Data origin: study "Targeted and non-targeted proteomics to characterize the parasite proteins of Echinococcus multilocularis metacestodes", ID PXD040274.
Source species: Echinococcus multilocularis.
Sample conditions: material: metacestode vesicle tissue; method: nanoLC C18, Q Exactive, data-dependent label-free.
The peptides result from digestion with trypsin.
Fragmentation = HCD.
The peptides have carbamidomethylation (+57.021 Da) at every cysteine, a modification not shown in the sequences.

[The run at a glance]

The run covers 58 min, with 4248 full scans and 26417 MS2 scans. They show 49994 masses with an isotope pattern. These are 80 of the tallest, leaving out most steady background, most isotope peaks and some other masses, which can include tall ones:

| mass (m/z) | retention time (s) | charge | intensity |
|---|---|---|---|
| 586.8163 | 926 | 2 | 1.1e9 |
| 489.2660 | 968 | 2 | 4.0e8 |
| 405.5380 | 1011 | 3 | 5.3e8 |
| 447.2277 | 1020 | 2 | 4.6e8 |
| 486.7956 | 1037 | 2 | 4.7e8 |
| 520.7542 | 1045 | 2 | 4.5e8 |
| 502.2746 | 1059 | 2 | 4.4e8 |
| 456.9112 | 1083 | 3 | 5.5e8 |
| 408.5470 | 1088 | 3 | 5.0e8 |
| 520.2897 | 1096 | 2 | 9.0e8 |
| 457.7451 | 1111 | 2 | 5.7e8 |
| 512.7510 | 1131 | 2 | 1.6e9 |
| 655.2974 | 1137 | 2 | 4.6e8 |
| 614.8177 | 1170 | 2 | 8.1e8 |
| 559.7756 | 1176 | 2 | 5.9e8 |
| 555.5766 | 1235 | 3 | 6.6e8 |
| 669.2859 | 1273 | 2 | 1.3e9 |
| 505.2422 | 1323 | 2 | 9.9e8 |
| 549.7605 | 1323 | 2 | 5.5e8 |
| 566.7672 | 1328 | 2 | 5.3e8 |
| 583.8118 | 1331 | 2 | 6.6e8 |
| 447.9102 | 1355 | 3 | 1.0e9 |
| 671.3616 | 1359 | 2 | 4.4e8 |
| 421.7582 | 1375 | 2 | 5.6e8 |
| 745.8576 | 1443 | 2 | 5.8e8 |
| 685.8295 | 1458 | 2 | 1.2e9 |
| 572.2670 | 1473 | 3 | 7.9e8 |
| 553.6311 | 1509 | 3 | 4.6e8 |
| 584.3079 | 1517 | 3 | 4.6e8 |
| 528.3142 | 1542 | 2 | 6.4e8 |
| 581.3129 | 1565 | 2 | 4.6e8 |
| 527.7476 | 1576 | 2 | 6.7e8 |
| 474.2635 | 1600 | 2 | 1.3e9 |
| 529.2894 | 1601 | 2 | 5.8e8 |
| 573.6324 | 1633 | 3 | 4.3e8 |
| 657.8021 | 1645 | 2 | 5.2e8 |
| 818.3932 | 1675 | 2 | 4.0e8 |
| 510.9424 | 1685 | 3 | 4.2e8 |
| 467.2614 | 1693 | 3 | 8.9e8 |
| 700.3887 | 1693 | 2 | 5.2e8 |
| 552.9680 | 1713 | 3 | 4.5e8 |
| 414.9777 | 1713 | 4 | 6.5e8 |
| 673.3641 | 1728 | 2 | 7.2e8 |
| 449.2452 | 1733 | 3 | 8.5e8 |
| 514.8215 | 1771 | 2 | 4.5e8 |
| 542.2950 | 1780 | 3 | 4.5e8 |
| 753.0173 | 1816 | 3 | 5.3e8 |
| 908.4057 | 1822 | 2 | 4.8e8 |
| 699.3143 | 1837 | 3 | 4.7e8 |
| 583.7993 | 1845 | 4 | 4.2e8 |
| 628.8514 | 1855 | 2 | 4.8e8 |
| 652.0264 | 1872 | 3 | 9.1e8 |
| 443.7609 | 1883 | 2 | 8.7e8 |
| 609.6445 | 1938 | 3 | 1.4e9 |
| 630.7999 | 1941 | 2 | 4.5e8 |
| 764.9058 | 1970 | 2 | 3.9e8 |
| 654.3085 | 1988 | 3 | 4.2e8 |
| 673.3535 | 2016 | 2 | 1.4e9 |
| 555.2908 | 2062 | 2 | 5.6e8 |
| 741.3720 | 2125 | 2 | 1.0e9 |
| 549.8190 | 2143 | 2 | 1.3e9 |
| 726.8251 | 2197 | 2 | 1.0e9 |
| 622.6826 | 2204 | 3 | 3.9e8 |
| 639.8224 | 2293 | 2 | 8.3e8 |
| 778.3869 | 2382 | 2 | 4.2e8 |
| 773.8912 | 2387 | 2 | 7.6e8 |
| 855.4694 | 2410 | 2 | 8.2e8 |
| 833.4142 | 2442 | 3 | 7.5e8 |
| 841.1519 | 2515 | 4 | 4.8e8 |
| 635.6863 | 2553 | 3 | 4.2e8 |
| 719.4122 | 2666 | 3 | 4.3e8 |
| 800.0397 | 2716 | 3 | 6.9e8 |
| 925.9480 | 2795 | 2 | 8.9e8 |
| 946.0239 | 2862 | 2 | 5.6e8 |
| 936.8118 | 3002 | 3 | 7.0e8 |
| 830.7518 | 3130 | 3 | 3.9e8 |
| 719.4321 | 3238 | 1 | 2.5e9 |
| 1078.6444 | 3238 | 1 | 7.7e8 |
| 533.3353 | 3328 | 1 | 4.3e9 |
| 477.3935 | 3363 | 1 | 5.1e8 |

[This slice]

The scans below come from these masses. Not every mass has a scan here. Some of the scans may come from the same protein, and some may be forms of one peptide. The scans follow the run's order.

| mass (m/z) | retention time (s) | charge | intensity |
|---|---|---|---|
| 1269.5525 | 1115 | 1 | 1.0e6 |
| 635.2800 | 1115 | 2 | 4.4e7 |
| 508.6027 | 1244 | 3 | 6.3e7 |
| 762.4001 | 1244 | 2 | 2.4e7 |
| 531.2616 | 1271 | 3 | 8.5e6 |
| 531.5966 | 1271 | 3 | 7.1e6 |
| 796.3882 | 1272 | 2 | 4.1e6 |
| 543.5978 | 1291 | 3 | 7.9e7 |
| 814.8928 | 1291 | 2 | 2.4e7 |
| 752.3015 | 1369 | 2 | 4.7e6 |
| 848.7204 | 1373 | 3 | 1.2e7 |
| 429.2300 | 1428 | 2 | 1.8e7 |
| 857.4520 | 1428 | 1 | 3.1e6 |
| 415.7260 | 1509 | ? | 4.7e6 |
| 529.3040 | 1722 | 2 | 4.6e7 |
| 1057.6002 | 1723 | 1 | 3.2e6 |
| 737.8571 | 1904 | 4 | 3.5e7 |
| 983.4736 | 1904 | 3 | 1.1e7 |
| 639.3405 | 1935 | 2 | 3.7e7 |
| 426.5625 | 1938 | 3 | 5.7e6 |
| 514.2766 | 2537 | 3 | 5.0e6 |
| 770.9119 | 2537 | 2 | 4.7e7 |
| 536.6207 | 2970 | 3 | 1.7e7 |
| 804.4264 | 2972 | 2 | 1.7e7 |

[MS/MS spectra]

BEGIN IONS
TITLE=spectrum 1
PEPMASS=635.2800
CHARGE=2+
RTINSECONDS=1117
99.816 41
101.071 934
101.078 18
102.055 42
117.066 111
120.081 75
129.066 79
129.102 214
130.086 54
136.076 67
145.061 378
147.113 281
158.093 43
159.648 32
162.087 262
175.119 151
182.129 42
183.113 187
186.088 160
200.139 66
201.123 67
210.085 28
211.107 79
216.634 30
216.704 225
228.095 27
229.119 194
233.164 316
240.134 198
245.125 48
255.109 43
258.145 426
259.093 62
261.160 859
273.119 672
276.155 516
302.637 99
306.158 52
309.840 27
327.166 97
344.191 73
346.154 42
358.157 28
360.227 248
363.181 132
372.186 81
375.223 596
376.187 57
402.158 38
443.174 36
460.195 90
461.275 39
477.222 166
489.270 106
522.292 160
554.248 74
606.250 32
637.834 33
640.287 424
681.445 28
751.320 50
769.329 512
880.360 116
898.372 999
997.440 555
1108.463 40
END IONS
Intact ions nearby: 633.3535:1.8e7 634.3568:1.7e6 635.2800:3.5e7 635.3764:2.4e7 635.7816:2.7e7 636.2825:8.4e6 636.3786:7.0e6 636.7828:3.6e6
Identified fragments: 101.071 = immonium Q, 102.055 = immonium E, 117.066 = a2, 136.076 = immonium Y, 145.061 = b2, 158.093 = y1-NH3, 175.119 = y1, 186.088 = int GQ, 201.123 = int VE-CO, 211.107 = int VE-H2O, 229.119 = int VE, 245.125 = a3, 255.109 = b3-H2O, 259.093 = int EE, 273.119 = b3, 306.158 = y2, 344.191 = a4, 346.154 = y3-NH3, 358.157 = int VEE, 363.181 = y3, 372.186 = b4, 460.195 = y4-NH3, 477.222 = y4, 554.248 = y9-H2O^2, 640.287 = y5, 751.320 = y6-H2O, 769.329 = y6, 880.360 = y7-H2O, 898.372 = y7, 997.440 = y8, 1108.463 = y9-NH3
Rank 1: SGQVEEYNGMR, probability 0.99
From: protein disulfide-isomerase (EmuJ_001002700, A0A068YG56)

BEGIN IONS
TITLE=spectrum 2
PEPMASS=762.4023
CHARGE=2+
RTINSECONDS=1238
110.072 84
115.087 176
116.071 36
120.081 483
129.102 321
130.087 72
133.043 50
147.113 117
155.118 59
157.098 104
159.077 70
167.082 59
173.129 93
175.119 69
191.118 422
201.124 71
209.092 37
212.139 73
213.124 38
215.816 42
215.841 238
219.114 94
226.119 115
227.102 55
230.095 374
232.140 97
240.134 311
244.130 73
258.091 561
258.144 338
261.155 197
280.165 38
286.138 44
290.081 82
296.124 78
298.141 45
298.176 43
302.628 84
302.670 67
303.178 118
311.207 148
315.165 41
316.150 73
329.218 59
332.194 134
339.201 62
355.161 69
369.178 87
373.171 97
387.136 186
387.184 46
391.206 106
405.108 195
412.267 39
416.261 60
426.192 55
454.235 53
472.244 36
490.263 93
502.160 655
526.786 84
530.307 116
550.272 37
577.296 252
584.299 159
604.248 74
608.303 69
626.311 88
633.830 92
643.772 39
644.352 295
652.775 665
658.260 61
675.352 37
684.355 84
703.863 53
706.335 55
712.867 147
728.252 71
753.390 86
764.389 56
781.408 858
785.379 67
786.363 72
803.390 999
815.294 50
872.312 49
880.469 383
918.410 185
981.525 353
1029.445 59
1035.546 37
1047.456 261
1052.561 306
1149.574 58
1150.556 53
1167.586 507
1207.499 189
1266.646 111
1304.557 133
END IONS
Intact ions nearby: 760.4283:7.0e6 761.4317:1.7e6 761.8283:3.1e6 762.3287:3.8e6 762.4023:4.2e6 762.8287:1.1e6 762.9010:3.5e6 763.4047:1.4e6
Identified fragments: 110.072 = immonium H, 129.102 = a2, 157.098 = b2, 175.119 = y1, 232.140 = y2, 240.134 = b3-H2O, 258.144 = b3, 286.138 = int VDA, 298.141 = int TVD-H2O, 303.178 = y3, 316.150 = int TVD, 339.201 = b4-H2O, 373.171 = int GTVD, 391.206 = y7^2, 416.261 = y4, 454.235 = b5-H2O, 472.244 = b5, 526.786 = y10^2, 530.307 = y5, 584.299 = y11^2, 626.311 = b7-H2O, 633.830 = y12^2, 644.352 = y6, 675.352 = b14^2, 684.355 = y13^2, 703.863 = y14-H2O^2, 712.867 = y14^2, 753.390 = parent-H2O^2, 764.389 = y7-NH3, 781.408 = y7, 981.525 = y9, 1035.546 = y10-NH3, 1052.561 = y10, 1149.574 = y11-H2O, 1150.556 = y11-NH3, 1167.586 = y11, 1266.646 = y12
Rank 1: VGTVDATVHNNLAGR, probability 0.99
From: protein disulfide-isomerase (EmuJ_001002700, A0A068YG56)
Probably mixed in: AFPCEDPESGTANK (2+), giving 147.113 = y1, 219.114 = b2, 261.155 = y2, 332.194 = y3, 490.263 = y5, 577.296 = y6, 706.335 = y7, 803.390 = y8, 1047.456 = y10, 1207.499 = y11

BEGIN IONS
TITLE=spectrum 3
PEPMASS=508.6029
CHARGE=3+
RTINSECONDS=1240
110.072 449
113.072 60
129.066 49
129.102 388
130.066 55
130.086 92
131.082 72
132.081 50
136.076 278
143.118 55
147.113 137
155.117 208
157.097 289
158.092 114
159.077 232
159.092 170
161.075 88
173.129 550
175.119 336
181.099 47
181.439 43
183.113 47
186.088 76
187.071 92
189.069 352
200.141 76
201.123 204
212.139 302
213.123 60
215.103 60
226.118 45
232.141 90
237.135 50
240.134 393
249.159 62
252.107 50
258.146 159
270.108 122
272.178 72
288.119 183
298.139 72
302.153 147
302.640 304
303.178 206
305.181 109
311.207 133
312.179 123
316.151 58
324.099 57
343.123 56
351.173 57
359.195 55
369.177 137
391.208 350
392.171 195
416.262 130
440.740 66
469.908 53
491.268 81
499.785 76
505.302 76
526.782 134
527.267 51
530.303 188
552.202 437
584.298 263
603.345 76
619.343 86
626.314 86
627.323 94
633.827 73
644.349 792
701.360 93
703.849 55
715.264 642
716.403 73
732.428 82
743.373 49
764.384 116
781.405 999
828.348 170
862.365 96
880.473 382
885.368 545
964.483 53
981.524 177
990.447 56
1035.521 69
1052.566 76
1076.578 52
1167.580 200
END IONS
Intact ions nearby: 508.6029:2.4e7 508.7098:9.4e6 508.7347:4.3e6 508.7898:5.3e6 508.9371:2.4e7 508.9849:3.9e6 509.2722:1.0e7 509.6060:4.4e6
Same neutral mass as scan 2, in a different charge state and at about the same time. Shared peaks include that scan's y7, y7^2, y9, y10, y10^2, y11, y11^2 and y12^2.
Identified fragments: 110.072 = immonium H, 129.066 = int AG, 129.102 = a2, 131.082 = int GT-CO, 157.097 = b2, 158.092 = y1-NH3, 159.077 = int GT, 173.129 = int TV-CO, 175.119 = y1, 183.113 = int TV-H2O, 187.071 = int DA, 201.123 = int TV, 215.103 = int VD, 232.141 = y2, 237.135 = int VH, 240.134 = b3-H2O, 252.107 = int HN, 258.146 = b3, 270.108 = int DAT-H2O, 288.119 = int DAT, 298.139 = int TVD-H2O, 303.178 = y3, 316.151 = int TVD, 391.208 = y7^2, 416.262 = y4, 440.740 = y8^2, 491.268 = y9^2, 526.782 = y10^2, 530.303 = y5, 584.298 = y11^2, 626.314 = b7-H2O, 627.323 = y6-NH3, 633.827 = y12^2, 644.349 = y6, 764.384 = y7-NH3, 781.405 = y7, 880.473 = y8, 964.483 = y9-NH3, 981.524 = y9, 1035.521 = y10-NH3, 1052.566 = y10, 1167.580 = y11
Rank 1: VGTVDATVHNNLAGR, probability 0.99
From: protein disulfide-isomerase (EmuJ_001002700, A0A068YG56)
Probably mixed in: MGLYCGCR (2+), giving 189.069 = b2, 302.153 = b3, 392.171 = y3, 552.202 = y4, 715.264 = y5, 828.348 = y6, 885.368 = y7

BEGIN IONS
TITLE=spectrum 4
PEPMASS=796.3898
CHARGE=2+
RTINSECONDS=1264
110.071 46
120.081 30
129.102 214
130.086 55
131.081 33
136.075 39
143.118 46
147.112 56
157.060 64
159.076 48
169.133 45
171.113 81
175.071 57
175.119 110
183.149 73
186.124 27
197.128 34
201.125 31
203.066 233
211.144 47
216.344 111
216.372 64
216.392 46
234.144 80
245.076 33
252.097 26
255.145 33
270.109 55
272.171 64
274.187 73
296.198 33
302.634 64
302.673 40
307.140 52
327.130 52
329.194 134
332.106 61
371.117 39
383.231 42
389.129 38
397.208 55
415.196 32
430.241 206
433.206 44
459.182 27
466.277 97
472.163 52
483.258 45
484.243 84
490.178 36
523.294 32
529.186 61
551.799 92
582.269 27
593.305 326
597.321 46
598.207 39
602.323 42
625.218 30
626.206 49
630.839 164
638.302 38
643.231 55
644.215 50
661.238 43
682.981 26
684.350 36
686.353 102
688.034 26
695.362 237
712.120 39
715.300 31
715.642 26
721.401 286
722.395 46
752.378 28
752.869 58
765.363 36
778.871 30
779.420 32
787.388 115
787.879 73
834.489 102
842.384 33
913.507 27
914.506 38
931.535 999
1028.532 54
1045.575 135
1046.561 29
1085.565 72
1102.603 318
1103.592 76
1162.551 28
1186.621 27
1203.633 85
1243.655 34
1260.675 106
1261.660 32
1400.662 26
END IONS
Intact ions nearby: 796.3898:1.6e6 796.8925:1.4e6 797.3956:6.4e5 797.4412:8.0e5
Identified fragments: 131.081 = int GT-CO, 136.075 = immonium Y, 159.076 = int GT, 175.071 = a2, 175.119 = y1, 183.149 = int PI-CO, 203.066 = b2, 211.144 = int PI, 245.076 = int DE, 255.145 = y2-NH3, 272.171 = y2, 329.194 = y3, 332.106 = b3, 371.117 = b4-H2O, 389.129 = b4, 430.241 = y4, 466.277 = y8^2, 472.163 = b5-H2O, 490.178 = b5, 523.294 = y9^2, 529.186 = b6-H2O, 551.799 = y10^2, 593.305 = y5, 602.323 = y11^2, 630.839 = y12^2, 643.231 = b7-H2O, 644.215 = b7-NH3, 661.238 = b7, 686.353 = y13-H2O^2, 695.362 = y13^2, 721.401 = y6, 752.869 = y14^2, 787.388 = parent-H2O^2, 787.879 = parent-NH3^2, 834.489 = y7, 914.506 = y8-NH3, 931.535 = y8, 1045.575 = y9, 1085.565 = y10-NH3, 1102.603 = y10, 1162.551 = b11, 1186.621 = y11-NH3, 1203.633 = y11, 1243.655 = y12-NH3, 1260.675 = y12
Rank 1: SDEGTGNPIKYTGPR, probability 0.99
From: protein disulfide-isomerase (EmuJ_001002700, A0A068YG56)

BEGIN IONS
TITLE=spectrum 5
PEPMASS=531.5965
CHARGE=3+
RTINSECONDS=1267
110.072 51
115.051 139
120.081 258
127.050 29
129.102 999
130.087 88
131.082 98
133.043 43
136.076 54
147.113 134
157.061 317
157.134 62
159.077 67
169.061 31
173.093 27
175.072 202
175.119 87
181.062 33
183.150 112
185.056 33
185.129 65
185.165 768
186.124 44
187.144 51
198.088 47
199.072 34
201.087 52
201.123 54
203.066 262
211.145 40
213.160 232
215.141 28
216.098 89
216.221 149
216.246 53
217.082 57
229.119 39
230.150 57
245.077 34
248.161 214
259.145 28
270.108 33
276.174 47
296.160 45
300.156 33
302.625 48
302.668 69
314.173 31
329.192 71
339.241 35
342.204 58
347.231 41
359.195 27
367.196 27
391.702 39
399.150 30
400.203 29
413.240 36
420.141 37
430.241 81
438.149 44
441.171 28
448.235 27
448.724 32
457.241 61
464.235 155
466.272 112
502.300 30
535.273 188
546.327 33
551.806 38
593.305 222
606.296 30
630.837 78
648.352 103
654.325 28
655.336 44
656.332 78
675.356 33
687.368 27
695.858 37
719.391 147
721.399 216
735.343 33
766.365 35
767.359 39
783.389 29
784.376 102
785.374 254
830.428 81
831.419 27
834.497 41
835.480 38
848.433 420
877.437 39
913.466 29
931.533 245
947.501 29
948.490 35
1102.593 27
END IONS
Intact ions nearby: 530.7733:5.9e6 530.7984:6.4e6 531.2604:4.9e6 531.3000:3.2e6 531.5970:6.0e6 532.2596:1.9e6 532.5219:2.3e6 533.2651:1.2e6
Identified fragments: 136.076 = immonium Y, 175.072 = a2, 175.119 = y1, 185.056 = b2-H2O, 203.066 = b2, 329.192 = y3, 430.241 = y4, 466.272 = y8^2, 551.806 = y10^2, 593.305 = y5, 630.837 = y12^2, 721.399 = y6, 931.533 = y8, 1102.593 = y10
Rank 1: SDEGTGNPIKYTGPR selected as M+1, probability 0.99
From: protein disulfide-isomerase (EmuJ_001002700, A0A068YG56)

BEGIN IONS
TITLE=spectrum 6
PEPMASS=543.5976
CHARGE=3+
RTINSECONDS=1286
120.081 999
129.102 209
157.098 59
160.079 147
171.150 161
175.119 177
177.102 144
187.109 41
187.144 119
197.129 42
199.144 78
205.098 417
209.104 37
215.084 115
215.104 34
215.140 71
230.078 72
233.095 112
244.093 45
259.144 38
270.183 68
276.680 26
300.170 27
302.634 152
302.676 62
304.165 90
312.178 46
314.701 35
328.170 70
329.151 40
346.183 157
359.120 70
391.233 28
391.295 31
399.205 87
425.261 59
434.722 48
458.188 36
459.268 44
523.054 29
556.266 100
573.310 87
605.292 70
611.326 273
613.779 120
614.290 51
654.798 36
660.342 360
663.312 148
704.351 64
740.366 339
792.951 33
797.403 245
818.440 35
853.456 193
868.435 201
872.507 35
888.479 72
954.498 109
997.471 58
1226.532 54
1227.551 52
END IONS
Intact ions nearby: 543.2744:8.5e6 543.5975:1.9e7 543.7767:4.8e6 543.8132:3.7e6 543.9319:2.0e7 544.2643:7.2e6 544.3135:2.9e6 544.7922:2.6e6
Identified fragments: 120.081 = immonium F, 129.102 = int GV-CO, 157.098 = int GV, 171.150 = int VV-CO, 175.119 = y1, 177.102 = a2, 187.109 = int VD-CO, 199.144 = int VV, 205.098 = b2, 209.104 = int AH, 215.104 = int VD, 230.078 = int DN, 244.093 = int NE, 304.165 = b3, 328.170 = y3-H2O, 346.183 = y3, 359.120 = int DNE, 399.205 = y7^2, 434.722 = y8^2, 458.188 = int VDNE, 459.268 = y4, 556.266 = y10^2, 573.310 = y5, 613.779 = y11^2, 614.290 = b6-H2O, 654.798 = y12-NH3^2, 660.342 = y6, 663.312 = y12^2, 797.403 = y7, 868.435 = y8, 997.471 = y9
Rank 1: FGVVDNEAHSNIGNR, probability 0.99
From: protein disulfide-isomerase (EmuJ_001002700, A0A068YG56)
Probably mixed in: MTIEGEIHR (2+), giving 233.095 = b2, 312.178 = y2, 425.261 = y3, 611.326 = y5, 740.366 = y6, 853.456 = y7, 954.498 = y8

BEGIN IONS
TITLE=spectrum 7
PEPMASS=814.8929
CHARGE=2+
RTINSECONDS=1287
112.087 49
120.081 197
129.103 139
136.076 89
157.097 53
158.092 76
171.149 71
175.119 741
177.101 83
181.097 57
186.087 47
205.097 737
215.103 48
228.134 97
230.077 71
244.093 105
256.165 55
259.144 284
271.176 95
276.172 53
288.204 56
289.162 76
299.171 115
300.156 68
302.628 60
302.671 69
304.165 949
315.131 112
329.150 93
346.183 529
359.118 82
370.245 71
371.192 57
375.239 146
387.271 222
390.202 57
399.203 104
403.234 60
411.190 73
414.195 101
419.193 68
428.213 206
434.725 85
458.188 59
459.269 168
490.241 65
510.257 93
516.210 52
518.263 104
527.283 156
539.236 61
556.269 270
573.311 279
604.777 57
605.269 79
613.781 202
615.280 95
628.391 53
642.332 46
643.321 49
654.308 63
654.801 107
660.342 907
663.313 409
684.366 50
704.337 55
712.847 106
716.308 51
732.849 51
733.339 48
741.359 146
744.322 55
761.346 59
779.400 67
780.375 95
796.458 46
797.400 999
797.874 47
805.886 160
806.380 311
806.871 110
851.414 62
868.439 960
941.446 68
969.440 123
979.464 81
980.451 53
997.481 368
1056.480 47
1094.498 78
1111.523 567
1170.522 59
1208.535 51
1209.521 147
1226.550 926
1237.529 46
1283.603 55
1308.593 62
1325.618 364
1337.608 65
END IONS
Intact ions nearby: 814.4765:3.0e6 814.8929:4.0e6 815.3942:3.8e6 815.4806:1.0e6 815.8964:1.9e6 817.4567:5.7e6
Same neutral mass as scan 6, at another charge and at about the same time. Shared peaks include scan 6's y7, y7^2, y8, y8^2, y9, y10^2, y11^2 and y12^2.
Identified fragments: 112.087 = immonium R-NH3, 120.081 = immonium F, 129.103 = int GV-CO, 157.097 = int GV, 158.092 = y1-NH3, 175.119 = y1, 177.101 = a2, 205.097 = b2, 215.103 = int VD, 228.134 = int NI, 230.077 = int DN, 244.093 = int NE, 256.165 = int GVV, 276.172 = a3, 289.162 = y2, 304.165 = b3, 315.131 = int NEA, 346.183 = y3, 359.118 = int DNE, 371.192 = int GVVD, 375.239 = a4, 390.202 = y7-H2O^2, 399.203 = y7^2, 403.234 = b4, 428.213 = int VVDN, 434.725 = y8^2, 458.188 = int VDNE, 459.269 = y4, 490.241 = y9-H2O^2, 518.263 = b5, 556.269 = y10^2, 573.311 = y5, 604.777 = y11-H2O^2, 605.269 = y11-NH3^2, 613.781 = y11^2, 615.280 = b6-NH3, 642.332 = y6-H2O, 643.321 = y6-NH3, 654.308 = y12-H2O^2, 654.801 = y12-NH3^2, 660.342 = y6, 663.313 = y12^2, 704.337 = y13-NH3^2, 712.847 = y13^2, 732.849 = y14-NH3^2, 741.359 = y14^2, 744.322 = b7-NH3, 761.346 = b7, 780.375 = y7-NH3, 797.400 = y7, 805.886 = parent-H2O^2, 806.380 = parent-NH3^2, 851.414 = y8-NH3, 868.439 = y8, 941.446 = a9, 969.440 = b9, 979.464 = y9-H2O, 980.451 = y9-NH3, 997.481 = y9, 1056.480 = b10, 1094.498 = y10-NH3, 1111.523 = y10, 1170.522 = b11, 1208.535 = y11-H2O, 1209.521 = y11-NH3, 1226.550 = y11, 1283.603 = b12, 1308.593 = y12-NH3, 1325.618 = y12
Rank 1: FGVVDNEAHSNIGNR, probability 0.99
From: protein disulfide-isomerase (EmuJ_001002700, A0A068YG56)

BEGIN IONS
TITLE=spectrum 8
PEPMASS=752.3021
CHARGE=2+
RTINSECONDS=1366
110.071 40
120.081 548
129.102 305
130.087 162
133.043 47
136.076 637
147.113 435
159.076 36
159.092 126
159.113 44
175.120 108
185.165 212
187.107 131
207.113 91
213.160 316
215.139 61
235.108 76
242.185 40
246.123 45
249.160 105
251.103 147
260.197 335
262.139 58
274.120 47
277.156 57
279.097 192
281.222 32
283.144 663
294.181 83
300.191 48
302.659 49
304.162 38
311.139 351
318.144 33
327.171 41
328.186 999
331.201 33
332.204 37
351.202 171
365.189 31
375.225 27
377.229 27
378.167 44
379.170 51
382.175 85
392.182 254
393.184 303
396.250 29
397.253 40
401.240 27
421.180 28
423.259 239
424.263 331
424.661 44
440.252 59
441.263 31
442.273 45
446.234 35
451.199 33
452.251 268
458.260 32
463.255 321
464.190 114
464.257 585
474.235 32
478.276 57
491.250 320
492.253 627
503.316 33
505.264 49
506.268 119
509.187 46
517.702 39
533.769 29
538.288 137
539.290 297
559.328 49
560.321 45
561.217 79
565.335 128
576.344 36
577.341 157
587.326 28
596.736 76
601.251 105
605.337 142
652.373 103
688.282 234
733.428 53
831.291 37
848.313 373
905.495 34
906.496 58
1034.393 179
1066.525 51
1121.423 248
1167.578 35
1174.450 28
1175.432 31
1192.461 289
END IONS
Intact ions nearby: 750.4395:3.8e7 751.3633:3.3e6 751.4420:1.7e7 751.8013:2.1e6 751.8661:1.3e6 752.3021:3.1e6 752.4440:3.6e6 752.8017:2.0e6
Identified fragments: 110.071 = immonium H, 120.081 = immonium F, 133.043 = immonium C(cam), 136.076 = immonium Y, 159.092 = immonium W, 175.120 = y1, 283.144 = a2, 304.162 = y2, 311.139 = b2, 382.175 = b3, 424.661 = y6^2, 451.199 = b4-H2O, 464.190 = y3, 509.187 = y7-NH3^2, 517.702 = y7^2, 561.217 = y8^2, 596.736 = y9^2, 601.251 = y4, 688.282 = y5, 831.291 = y6-NH3, 848.313 = y6, 1034.393 = y7, 1121.423 = y8, 1174.450 = y9-H2O, 1175.432 = y9-NH3, 1192.461 = y9
Rank 1: FYASWCSHCER selected as M+1, probability 0.99
From: protein disulfide-isomerase (EmuJ_001002700, A0A068YG56)

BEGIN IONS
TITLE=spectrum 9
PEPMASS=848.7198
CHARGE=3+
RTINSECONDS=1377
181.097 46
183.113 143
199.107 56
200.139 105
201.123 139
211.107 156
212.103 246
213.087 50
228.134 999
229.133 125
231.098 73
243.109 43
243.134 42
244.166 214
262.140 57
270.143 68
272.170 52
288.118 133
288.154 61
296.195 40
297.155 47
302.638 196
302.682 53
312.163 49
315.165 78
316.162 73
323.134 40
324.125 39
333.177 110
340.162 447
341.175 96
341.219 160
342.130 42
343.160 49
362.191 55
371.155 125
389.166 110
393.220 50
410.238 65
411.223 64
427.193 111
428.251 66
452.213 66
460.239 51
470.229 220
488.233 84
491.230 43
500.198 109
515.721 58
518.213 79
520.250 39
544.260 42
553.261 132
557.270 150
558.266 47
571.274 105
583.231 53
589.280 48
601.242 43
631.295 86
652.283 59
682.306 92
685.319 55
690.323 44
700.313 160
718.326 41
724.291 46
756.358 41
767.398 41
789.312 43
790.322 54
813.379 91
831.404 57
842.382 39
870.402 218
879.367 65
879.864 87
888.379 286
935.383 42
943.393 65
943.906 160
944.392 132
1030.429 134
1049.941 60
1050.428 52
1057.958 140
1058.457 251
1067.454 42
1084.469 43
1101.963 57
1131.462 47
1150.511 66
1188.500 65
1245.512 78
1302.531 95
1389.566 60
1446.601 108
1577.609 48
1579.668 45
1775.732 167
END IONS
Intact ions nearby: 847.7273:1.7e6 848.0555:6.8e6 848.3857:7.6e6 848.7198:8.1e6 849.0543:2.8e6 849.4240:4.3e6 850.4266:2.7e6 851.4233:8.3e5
Identified fragments: 181.097 = int PT-H2O, 183.113 = int LS-H2O, 199.107 = int PT, 200.139 = a2, 201.123 = int LS, 211.107 = b2-NH3, 212.103 = int PN, 228.134 = b2, 243.109 = int NQ, 262.140 = y2, 315.165 = y3-H2O, 333.177 = y3, 340.162 = int PNQ, 341.219 = b3, 343.160 = y6^2, 410.238 = b4-H2O, 411.223 = b4-NH3, 427.193 = y9-NH3^2, 428.251 = b4, 470.229 = y4, 515.721 = y10^2, 557.270 = y5, 685.319 = y6, 756.358 = y7, 767.398 = b7, 789.312 = y17^2, 813.379 = y8, 842.382 = parent-NH3^3, 870.402 = y9, 879.367 = y19-H2O^2, 879.864 = y19-NH3^2, 888.379 = y19^2, 943.393 = y20-H2O^2, 943.906 = y20-NH3^2, 1030.429 = y10, 1057.958 = y22^2, 1058.457 = y22^2+i, 1131.462 = y11, 1188.500 = y12, 1245.512 = y13, 1302.531 = y14, 1389.566 = y15, 1446.601 = y16, 1577.609 = y17, 1775.732 = y19
Rank 1: LNLSPNQPTMGSGGGTCGGAQSHADK selected as M+2, probability 0.98
From: protein disulfide-isomerase (EmuJ_001002700, A0A068YG56)

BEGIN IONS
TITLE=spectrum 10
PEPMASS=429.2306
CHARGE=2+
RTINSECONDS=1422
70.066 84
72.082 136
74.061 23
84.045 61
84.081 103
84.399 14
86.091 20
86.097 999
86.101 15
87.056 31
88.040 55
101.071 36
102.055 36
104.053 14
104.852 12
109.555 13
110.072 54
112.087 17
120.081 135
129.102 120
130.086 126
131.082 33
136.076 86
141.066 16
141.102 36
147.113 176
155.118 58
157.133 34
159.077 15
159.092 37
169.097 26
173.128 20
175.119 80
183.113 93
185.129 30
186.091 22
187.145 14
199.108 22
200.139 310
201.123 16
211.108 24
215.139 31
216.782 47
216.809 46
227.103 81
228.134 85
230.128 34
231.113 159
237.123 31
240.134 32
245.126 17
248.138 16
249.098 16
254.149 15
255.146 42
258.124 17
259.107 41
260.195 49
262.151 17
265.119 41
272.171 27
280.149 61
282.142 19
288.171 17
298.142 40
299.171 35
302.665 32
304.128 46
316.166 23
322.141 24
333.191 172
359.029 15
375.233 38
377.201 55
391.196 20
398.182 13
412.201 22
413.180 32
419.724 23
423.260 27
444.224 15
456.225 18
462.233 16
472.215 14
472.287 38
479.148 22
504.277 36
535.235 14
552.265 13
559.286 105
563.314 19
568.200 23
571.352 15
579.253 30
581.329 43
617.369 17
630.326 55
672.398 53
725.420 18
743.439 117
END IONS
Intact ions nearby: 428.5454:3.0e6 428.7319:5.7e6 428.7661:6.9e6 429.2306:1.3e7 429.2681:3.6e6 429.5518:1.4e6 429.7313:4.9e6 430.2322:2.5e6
Identified fragments: 70.066 = immonium P, 84.045 = immonium E-H2O, 84.081 = immonium K-NH3, 86.097 = immonium L/I, 87.056 = a1, 102.055 = immonium E, 129.102 = y1-H2O, 130.086 = y1-NH3, 141.102 = int AP-CO, 147.113 = y1, 157.133 = int LA-CO, 159.092 = immonium W, 169.097 = int AP, 185.129 = int LA, 199.108 = int PE-CO, 200.139 = a2, 211.108 = b2-NH3, 227.103 = int PE, 228.134 = b2, 280.149 = y4^2, 282.142 = b3-NH3, 299.171 = b3, 316.166 = y2-NH3, 333.191 = y2, 413.180 = int PEW, 444.224 = y3-H2O, 462.233 = y3, 559.286 = y4, 630.326 = y5
Rank 1: NLAPEWK, probability 0.99
From: protein disulfide-isomerase (EmuJ_001002700, A0A068YG56)

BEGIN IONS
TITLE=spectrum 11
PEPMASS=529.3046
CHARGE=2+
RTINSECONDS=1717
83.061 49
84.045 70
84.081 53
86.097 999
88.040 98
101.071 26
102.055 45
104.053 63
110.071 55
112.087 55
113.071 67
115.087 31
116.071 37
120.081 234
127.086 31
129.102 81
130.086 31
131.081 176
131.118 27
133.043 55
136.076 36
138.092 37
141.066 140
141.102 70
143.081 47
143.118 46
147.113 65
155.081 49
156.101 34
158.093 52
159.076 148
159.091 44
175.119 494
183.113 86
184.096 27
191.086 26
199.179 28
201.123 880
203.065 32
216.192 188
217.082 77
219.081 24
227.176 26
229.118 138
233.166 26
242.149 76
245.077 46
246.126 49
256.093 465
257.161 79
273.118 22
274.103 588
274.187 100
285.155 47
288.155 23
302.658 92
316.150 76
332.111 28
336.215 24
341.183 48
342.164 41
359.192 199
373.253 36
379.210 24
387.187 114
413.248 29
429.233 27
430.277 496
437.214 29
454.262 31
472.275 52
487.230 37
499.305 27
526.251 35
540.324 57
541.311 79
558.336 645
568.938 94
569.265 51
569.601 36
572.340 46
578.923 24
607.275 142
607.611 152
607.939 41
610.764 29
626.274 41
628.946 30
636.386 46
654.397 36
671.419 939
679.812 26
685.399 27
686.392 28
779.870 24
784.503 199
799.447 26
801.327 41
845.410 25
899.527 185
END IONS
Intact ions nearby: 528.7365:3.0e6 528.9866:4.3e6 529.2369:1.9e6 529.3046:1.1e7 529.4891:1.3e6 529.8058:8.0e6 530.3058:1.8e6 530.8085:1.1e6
Identified fragments: 84.045 = immonium Q-NH3, 86.097 = immonium L/I, 88.040 = immonium D, 101.071 = immonium Q, 112.087 = immonium R-NH3, 131.081 = a2, 141.066 = b2-H2O, 158.093 = y1-NH3, 159.076 = b2, 175.119 = y1, 199.179 = int IL-CO, 201.123 = int DI-CO, 203.065 = int SD, 227.176 = int IL, 229.118 = int DI, 242.149 = int LQ, 256.093 = b3-H2O, 257.161 = y2-NH3, 274.103 = b3, 274.187 = y2, 285.155 = int QGV, 316.150 = int SDI, 336.215 = y6^2, 359.192 = a4, 373.253 = y3, 387.187 = b4, 413.248 = y4-NH3, 429.233 = int SDIL, 430.277 = y4, 541.311 = y5-NH3, 558.336 = y5, 654.397 = y6-NH3, 671.419 = y6, 784.503 = y7, 899.527 = y8
Rank 1: ASDILQGVVR, probability 0.99
From: protein disulfide-isomerase (EmuJ_001002700, A0A068YG56)

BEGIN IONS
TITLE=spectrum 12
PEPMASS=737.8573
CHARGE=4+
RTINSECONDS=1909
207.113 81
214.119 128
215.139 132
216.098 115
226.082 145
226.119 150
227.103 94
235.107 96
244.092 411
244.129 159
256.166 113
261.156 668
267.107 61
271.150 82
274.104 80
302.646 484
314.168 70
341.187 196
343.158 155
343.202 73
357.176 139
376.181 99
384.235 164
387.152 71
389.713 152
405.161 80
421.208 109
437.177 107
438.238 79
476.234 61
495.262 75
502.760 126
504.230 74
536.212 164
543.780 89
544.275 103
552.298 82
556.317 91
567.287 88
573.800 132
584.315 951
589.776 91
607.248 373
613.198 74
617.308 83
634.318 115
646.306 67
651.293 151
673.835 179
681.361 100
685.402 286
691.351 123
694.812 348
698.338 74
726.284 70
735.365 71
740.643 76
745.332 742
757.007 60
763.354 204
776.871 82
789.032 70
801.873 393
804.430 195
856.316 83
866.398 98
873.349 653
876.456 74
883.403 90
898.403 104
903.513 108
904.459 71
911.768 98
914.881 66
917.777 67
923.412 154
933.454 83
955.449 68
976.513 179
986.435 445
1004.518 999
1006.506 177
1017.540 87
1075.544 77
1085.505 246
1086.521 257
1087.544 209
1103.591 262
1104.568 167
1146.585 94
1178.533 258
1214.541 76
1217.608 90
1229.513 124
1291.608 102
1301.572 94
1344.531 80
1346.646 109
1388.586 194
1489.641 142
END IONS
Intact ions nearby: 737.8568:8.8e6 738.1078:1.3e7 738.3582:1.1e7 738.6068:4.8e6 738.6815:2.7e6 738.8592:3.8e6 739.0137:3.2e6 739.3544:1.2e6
Identified fragments: 214.119 = int VN, 215.139 = int IT, 216.098 = int NE-CO, 226.082 = int NE-H2O, 227.103 = int PE, 244.092 = int NE, 244.129 = y2-NH3, 261.156 = y2, 267.107 = int HE, 271.150 = int NR, 314.168 = b3, 341.187 = b6^2, 343.158 = int EVN, 357.176 = int ELN, 376.181 = y3, 384.235 = int LNR, 389.713 = b7^2, 405.161 = int TSSE, 421.208 = int PPPE, 437.177 = y7^2, 438.238 = b8^2, 502.760 = b9^2, 536.212 = y4, 543.780 = b10-NH3^2, 552.298 = b10^2, 556.317 = a5, 567.287 = b5-NH3, 584.315 = b5, 607.248 = y5, 634.318 = int PPPEVN, 651.293 = y11^2, 673.835 = b12^2, 681.361 = b6, 694.812 = y12^2, 745.332 = y13^2, 789.032 = y21^3, 801.873 = y14^2, 856.316 = y7-NH3, 866.398 = y15^2, 873.349 = y7, 923.412 = y16^2, 976.513 = a9, 986.435 = y8, 1004.518 = b9, 1085.505 = y9, 1103.591 = b10, 1214.541 = y10, 1217.608 = b11, 1301.572 = y11, 1346.646 = b12, 1388.586 = y12, 1489.641 = y13
Rank 1: AELNRPPPEVNEITSSEVLHEACDNK, probability 0.99
From: protein disulfide-isomerase (EmuJ_001002700, A0A068YG56)

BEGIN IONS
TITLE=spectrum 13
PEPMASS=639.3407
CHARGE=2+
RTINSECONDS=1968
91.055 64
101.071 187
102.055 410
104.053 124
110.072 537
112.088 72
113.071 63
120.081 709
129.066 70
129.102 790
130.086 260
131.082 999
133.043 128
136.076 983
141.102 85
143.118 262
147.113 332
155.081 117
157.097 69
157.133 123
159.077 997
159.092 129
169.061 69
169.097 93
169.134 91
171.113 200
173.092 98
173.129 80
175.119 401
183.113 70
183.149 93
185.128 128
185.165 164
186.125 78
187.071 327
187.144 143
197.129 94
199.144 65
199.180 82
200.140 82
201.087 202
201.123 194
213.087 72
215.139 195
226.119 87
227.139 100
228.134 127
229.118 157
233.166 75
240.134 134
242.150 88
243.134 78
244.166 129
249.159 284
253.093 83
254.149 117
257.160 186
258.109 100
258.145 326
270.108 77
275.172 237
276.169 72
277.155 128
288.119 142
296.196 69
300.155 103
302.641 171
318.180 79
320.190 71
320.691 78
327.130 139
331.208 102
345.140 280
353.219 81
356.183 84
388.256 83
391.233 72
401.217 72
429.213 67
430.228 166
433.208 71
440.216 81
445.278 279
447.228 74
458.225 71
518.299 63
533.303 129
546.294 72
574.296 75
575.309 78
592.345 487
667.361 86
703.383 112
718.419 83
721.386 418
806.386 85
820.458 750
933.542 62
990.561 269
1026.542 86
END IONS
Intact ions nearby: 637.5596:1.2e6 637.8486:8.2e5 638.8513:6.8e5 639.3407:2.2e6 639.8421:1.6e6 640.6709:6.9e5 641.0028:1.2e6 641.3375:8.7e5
Identified fragments: 101.071 = immonium Q, 102.055 = immonium E, 120.081 = immonium F, 129.102 = y1-H2O, 130.086 = y1-NH3, 131.082 = a2, 147.113 = y1, 159.077 = b2, 257.160 = y2-H2O, 258.109 = int AEG, 258.145 = y2-NH3, 270.108 = b3-H2O, 275.172 = y2, 288.119 = b3, 300.155 = int EGI, 318.180 = int FGL, 327.130 = b4-H2O, 345.140 = b4, 388.256 = y3, 430.228 = a5, 433.208 = int VEFG, 440.216 = b5-H2O, 445.278 = y4, 458.225 = b5, 592.345 = y5, 703.383 = y6-H2O, 721.386 = y6, 820.458 = y7, 933.542 = y8, 990.561 = y9
Rank 1: SAEGIVEFGLQK, probability 0.99
From: protein disulfide-isomerase (EmuJ_001002700, A0A068YG56)

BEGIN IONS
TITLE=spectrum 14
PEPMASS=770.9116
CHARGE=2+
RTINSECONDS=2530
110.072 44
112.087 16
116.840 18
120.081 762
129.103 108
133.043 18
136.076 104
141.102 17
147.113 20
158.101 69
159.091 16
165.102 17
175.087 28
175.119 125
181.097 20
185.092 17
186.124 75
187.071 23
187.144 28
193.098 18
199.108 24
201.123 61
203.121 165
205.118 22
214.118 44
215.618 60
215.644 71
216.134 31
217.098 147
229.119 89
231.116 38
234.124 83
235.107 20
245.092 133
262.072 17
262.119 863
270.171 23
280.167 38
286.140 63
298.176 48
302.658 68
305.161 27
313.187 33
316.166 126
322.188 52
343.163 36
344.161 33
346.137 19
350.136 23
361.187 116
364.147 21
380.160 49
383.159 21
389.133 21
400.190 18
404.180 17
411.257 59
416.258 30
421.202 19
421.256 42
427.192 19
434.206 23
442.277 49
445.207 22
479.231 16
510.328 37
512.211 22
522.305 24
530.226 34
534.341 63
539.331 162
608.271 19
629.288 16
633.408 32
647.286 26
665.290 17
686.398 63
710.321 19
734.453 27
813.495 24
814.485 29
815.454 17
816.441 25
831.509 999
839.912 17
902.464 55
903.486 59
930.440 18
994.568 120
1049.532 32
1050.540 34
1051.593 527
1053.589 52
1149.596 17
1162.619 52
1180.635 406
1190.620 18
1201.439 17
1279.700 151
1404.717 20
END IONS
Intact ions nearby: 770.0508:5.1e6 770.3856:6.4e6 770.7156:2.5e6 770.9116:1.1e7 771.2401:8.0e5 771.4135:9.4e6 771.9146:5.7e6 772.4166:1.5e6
Identified fragments: 112.087 = immonium R-NH3, 120.081 = immonium F, 136.076 = immonium Y, 175.119 = y1, 181.097 = int PT-H2O, 186.124 = int NV-CO, 187.071 = int EG, 199.108 = int PT, 201.123 = int TV, 214.118 = int NV, 229.119 = int VE, 234.124 = a2, 245.092 = b2-NH3, 262.119 = b2, 280.167 = int PTV-H2O, 286.140 = int VEG, 298.176 = int PTV, 305.161 = y2-NH3, 322.188 = y2, 343.163 = int NVE, 344.161 = b3-NH3, 350.136 = int EGY, 361.187 = b3, 411.257 = int PTVL, 416.258 = y7^2, 421.256 = y3, 510.328 = int PTVLV, 530.226 = b5-NH3, 534.341 = y4, 633.408 = y5, 710.321 = b6, 734.453 = y6, 813.495 = y7-H2O, 814.485 = y7-NH3, 831.509 = y7, 994.568 = y8, 1051.593 = y9, 1162.619 = y10-H2O, 1180.635 = y10, 1279.700 = y11
Rank 1: FNVEGYPTVLVFR, probability 0.99
From: protein disulfide-isomerase (EmuJ_001002700, A0A068YG56)

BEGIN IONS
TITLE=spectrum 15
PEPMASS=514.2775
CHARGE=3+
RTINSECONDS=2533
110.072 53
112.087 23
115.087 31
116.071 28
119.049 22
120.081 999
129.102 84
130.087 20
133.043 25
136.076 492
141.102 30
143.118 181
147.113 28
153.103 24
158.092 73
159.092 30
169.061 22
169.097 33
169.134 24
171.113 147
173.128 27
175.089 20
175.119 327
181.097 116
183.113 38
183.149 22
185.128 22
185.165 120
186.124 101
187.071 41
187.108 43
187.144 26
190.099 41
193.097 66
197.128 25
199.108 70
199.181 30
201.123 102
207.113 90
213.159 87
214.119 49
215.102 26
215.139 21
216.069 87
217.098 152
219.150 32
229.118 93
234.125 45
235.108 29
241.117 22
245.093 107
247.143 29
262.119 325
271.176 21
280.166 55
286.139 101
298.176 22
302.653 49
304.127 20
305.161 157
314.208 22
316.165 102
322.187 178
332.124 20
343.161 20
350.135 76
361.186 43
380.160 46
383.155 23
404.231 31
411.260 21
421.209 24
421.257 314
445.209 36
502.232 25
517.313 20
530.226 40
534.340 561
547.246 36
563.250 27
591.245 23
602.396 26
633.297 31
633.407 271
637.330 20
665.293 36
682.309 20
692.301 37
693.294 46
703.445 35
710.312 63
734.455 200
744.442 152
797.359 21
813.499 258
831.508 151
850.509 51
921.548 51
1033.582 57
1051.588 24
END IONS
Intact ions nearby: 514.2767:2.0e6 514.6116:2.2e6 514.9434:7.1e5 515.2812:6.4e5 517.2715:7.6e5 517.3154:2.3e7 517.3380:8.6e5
The same neutral mass as scan 14, in a different charge state and at about the same time. Recurring here: that scan's y1, y2, y3, y4, y5, y6, y7 and y9.
Identified fragments: 112.087 = immonium R-NH3, 120.081 = immonium F, 136.076 = immonium Y, 158.092 = y1-NH3, 169.061 = int EG-H2O, 171.113 = int PT-CO, 173.128 = int TV-CO, 175.119 = y1, 181.097 = int PT-H2O, 183.113 = int TV-H2O, 185.165 = int VL-CO, 186.124 = int NV-CO, 187.071 = int EG, 199.108 = int PT, 201.123 = int TV, 213.159 = int VL, 214.119 = int NV, 219.150 = int VF-CO, 229.118 = int VE, 234.125 = a2, 245.093 = b2-NH3, 247.143 = int VF, 262.119 = b2, 280.166 = int PTV-H2O, 286.139 = int VEG, 298.176 = int PTV, 305.161 = y2-NH3, 314.208 = int TVL, 322.187 = y2, 332.124 = int EGY-H2O, 343.161 = int NVE, 350.135 = int EGY, 361.186 = b3, 404.231 = y3-NH3, 411.260 = int PTVL, 421.257 = y3, 517.313 = y4-NH3, 530.226 = b5-NH3, 534.340 = y4, 547.246 = b5, 633.407 = y5, 692.301 = b6-H2O, 693.294 = b6-NH3, 710.312 = b6, 734.455 = y6, 813.499 = y7-H2O, 831.508 = y7, 1033.582 = y9-H2O, 1051.588 = y9
Rank 1: FNVEGYPTVLVFR, probability 0.99
From: protein disulfide-isomerase (EmuJ_001002700, A0A068YG56)

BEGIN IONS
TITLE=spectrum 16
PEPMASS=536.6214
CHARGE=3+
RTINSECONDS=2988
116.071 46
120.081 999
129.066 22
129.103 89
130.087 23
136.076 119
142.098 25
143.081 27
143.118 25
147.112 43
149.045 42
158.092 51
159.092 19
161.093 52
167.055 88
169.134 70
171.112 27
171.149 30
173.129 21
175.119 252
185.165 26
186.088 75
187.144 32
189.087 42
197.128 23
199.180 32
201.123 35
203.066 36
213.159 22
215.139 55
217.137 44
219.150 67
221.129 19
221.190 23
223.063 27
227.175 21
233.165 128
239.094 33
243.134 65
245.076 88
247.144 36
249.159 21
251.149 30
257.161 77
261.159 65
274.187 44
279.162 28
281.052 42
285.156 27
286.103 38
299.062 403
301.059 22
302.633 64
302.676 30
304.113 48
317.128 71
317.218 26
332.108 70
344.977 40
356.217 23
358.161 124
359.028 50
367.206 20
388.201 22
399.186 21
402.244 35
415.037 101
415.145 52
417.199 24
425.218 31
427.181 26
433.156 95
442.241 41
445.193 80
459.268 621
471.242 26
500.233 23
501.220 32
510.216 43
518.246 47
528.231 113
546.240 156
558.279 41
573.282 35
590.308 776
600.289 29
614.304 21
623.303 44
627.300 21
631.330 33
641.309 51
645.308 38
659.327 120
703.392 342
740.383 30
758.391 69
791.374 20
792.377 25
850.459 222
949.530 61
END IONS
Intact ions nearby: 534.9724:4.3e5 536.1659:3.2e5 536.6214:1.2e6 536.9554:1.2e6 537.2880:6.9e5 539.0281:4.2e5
Identified fragments: 120.081 = immonium F, 158.092 = y1-NH3, 161.093 = a2, 175.119 = y1, 185.165 = int IV-CO, 186.088 = int GQ, 189.087 = b2, 199.180 = int LI-CO, 203.066 = int SD, 213.159 = int IV, 215.139 = int EL-CO, 219.150 = int VF-CO, 227.175 = int LI, 233.165 = int FL-CO, 243.134 = int EL, 245.076 = int DE, 247.144 = int VF, 257.161 = y2-NH3, 261.159 = int FL, 274.187 = y2, 285.156 = int GQV, 286.103 = b3-H2O, 304.113 = b3, 317.128 = int MGQ, 332.108 = int SDE, 356.217 = int ELI, 358.161 = int DEL, 402.244 = y3, 415.145 = b4-H2O, 433.156 = b4, 442.241 = y4-NH3, 445.193 = int SDEL, 459.268 = y4, 471.242 = int DELI, 518.246 = a5, 528.231 = b5-H2O, 546.240 = b5, 573.282 = y5-NH3, 590.308 = y5, 631.330 = a6, 641.309 = b6-H2O, 659.327 = b6, 703.392 = y6, 740.383 = b7-H2O, 758.391 = b7, 850.459 = y7, 949.530 = y8
Rank 1: TSDELIVFLMGQVR, probability 0.99
From: protein disulfide-isomerase (EmuJ_001002700, A0A068YG56)

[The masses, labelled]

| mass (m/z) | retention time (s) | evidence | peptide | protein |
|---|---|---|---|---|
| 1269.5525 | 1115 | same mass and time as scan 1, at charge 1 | SGQVEEYNGMR | protein disulfide-isomerase (A0A068YG56) |
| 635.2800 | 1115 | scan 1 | SGQVEEYNGMR | protein disulfide-isomerase (A0A068YG56) |
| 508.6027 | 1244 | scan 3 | VGTVDATVHNNLAGR | protein disulfide-isomerase (A0A068YG56) |
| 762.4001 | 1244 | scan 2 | VGTVDATVHNNLAGR | protein disulfide-isomerase (A0A068YG56) |
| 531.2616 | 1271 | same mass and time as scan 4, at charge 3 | SDEGTGNPIKYTGPR | protein disulfide-isomerase (A0A068YG56) |
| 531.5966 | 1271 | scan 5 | SDEGTGNPIKYTGPR selected as M+1 | protein disulfide-isomerase (A0A068YG56) |
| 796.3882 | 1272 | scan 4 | SDEGTGNPIKYTGPR | protein disulfide-isomerase (A0A068YG56) |
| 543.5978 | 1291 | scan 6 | FGVVDNEAHSNIGNR | protein disulfide-isomerase (A0A068YG56) |
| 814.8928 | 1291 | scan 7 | FGVVDNEAHSNIGNR | protein disulfide-isomerase (A0A068YG56) |
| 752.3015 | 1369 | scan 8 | FYASWCSHCER selected as M+1 | protein disulfide-isomerase (A0A068YG56) |
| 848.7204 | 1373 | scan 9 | LNLSPNQPTMGSGGGTCGGAQSHADK selected as M+2 | protein disulfide-isomerase (A0A068YG56) |
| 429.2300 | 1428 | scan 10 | NLAPEWK | protein disulfide-isomerase (A0A068YG56) |
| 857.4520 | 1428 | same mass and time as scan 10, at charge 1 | NLAPEWK | protein disulfide-isomerase (A0A068YG56) |
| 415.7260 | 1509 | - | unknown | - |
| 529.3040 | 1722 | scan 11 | ASDILQGVVR | protein disulfide-isomerase (A0A068YG56) |
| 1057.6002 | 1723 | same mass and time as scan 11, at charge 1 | ASDILQGVVR | protein disulfide-isomerase (A0A068YG56) |
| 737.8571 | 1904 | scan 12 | AELNRPPPEVNEITSSEVLHEACDNK | protein disulfide-isomerase (A0A068YG56) |
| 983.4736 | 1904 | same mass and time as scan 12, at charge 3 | AELNRPPPEVNEITSSEVLHEACDNK | protein disulfide-isomerase (A0A068YG56) |
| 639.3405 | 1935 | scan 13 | SAEGIVEFGLQK | protein disulfide-isomerase (A0A068YG56) |
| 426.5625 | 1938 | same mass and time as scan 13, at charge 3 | SAEGIVEFGLQK | protein disulfide-isomerase (A0A068YG56) |
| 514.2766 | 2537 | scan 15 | FNVEGYPTVLVFR | protein disulfide-isomerase (A0A068YG56) |
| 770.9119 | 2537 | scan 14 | FNVEGYPTVLVFR | protein disulfide-isomerase (A0A068YG56) |
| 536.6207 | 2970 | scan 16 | TSDELIVFLMGQVR | protein disulfide-isomerase (A0A068YG56) |
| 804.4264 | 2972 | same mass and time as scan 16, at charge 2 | TSDELIVFLMGQVR | protein disulfide-isomerase (A0A068YG56) |

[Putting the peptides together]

- Scans 1, 2, 3, 4, 5, 6, 7, 8, 9, 10, 11, 12, 13, 14, 15 and 16: 12 peptides of protein disulfide-isomerase (EmuJ_001002700, A0A068YG56). These scans cover residues 47-57, 65-131, 145-170, 214-220, 232-246 and 260-308 of its 482 residues.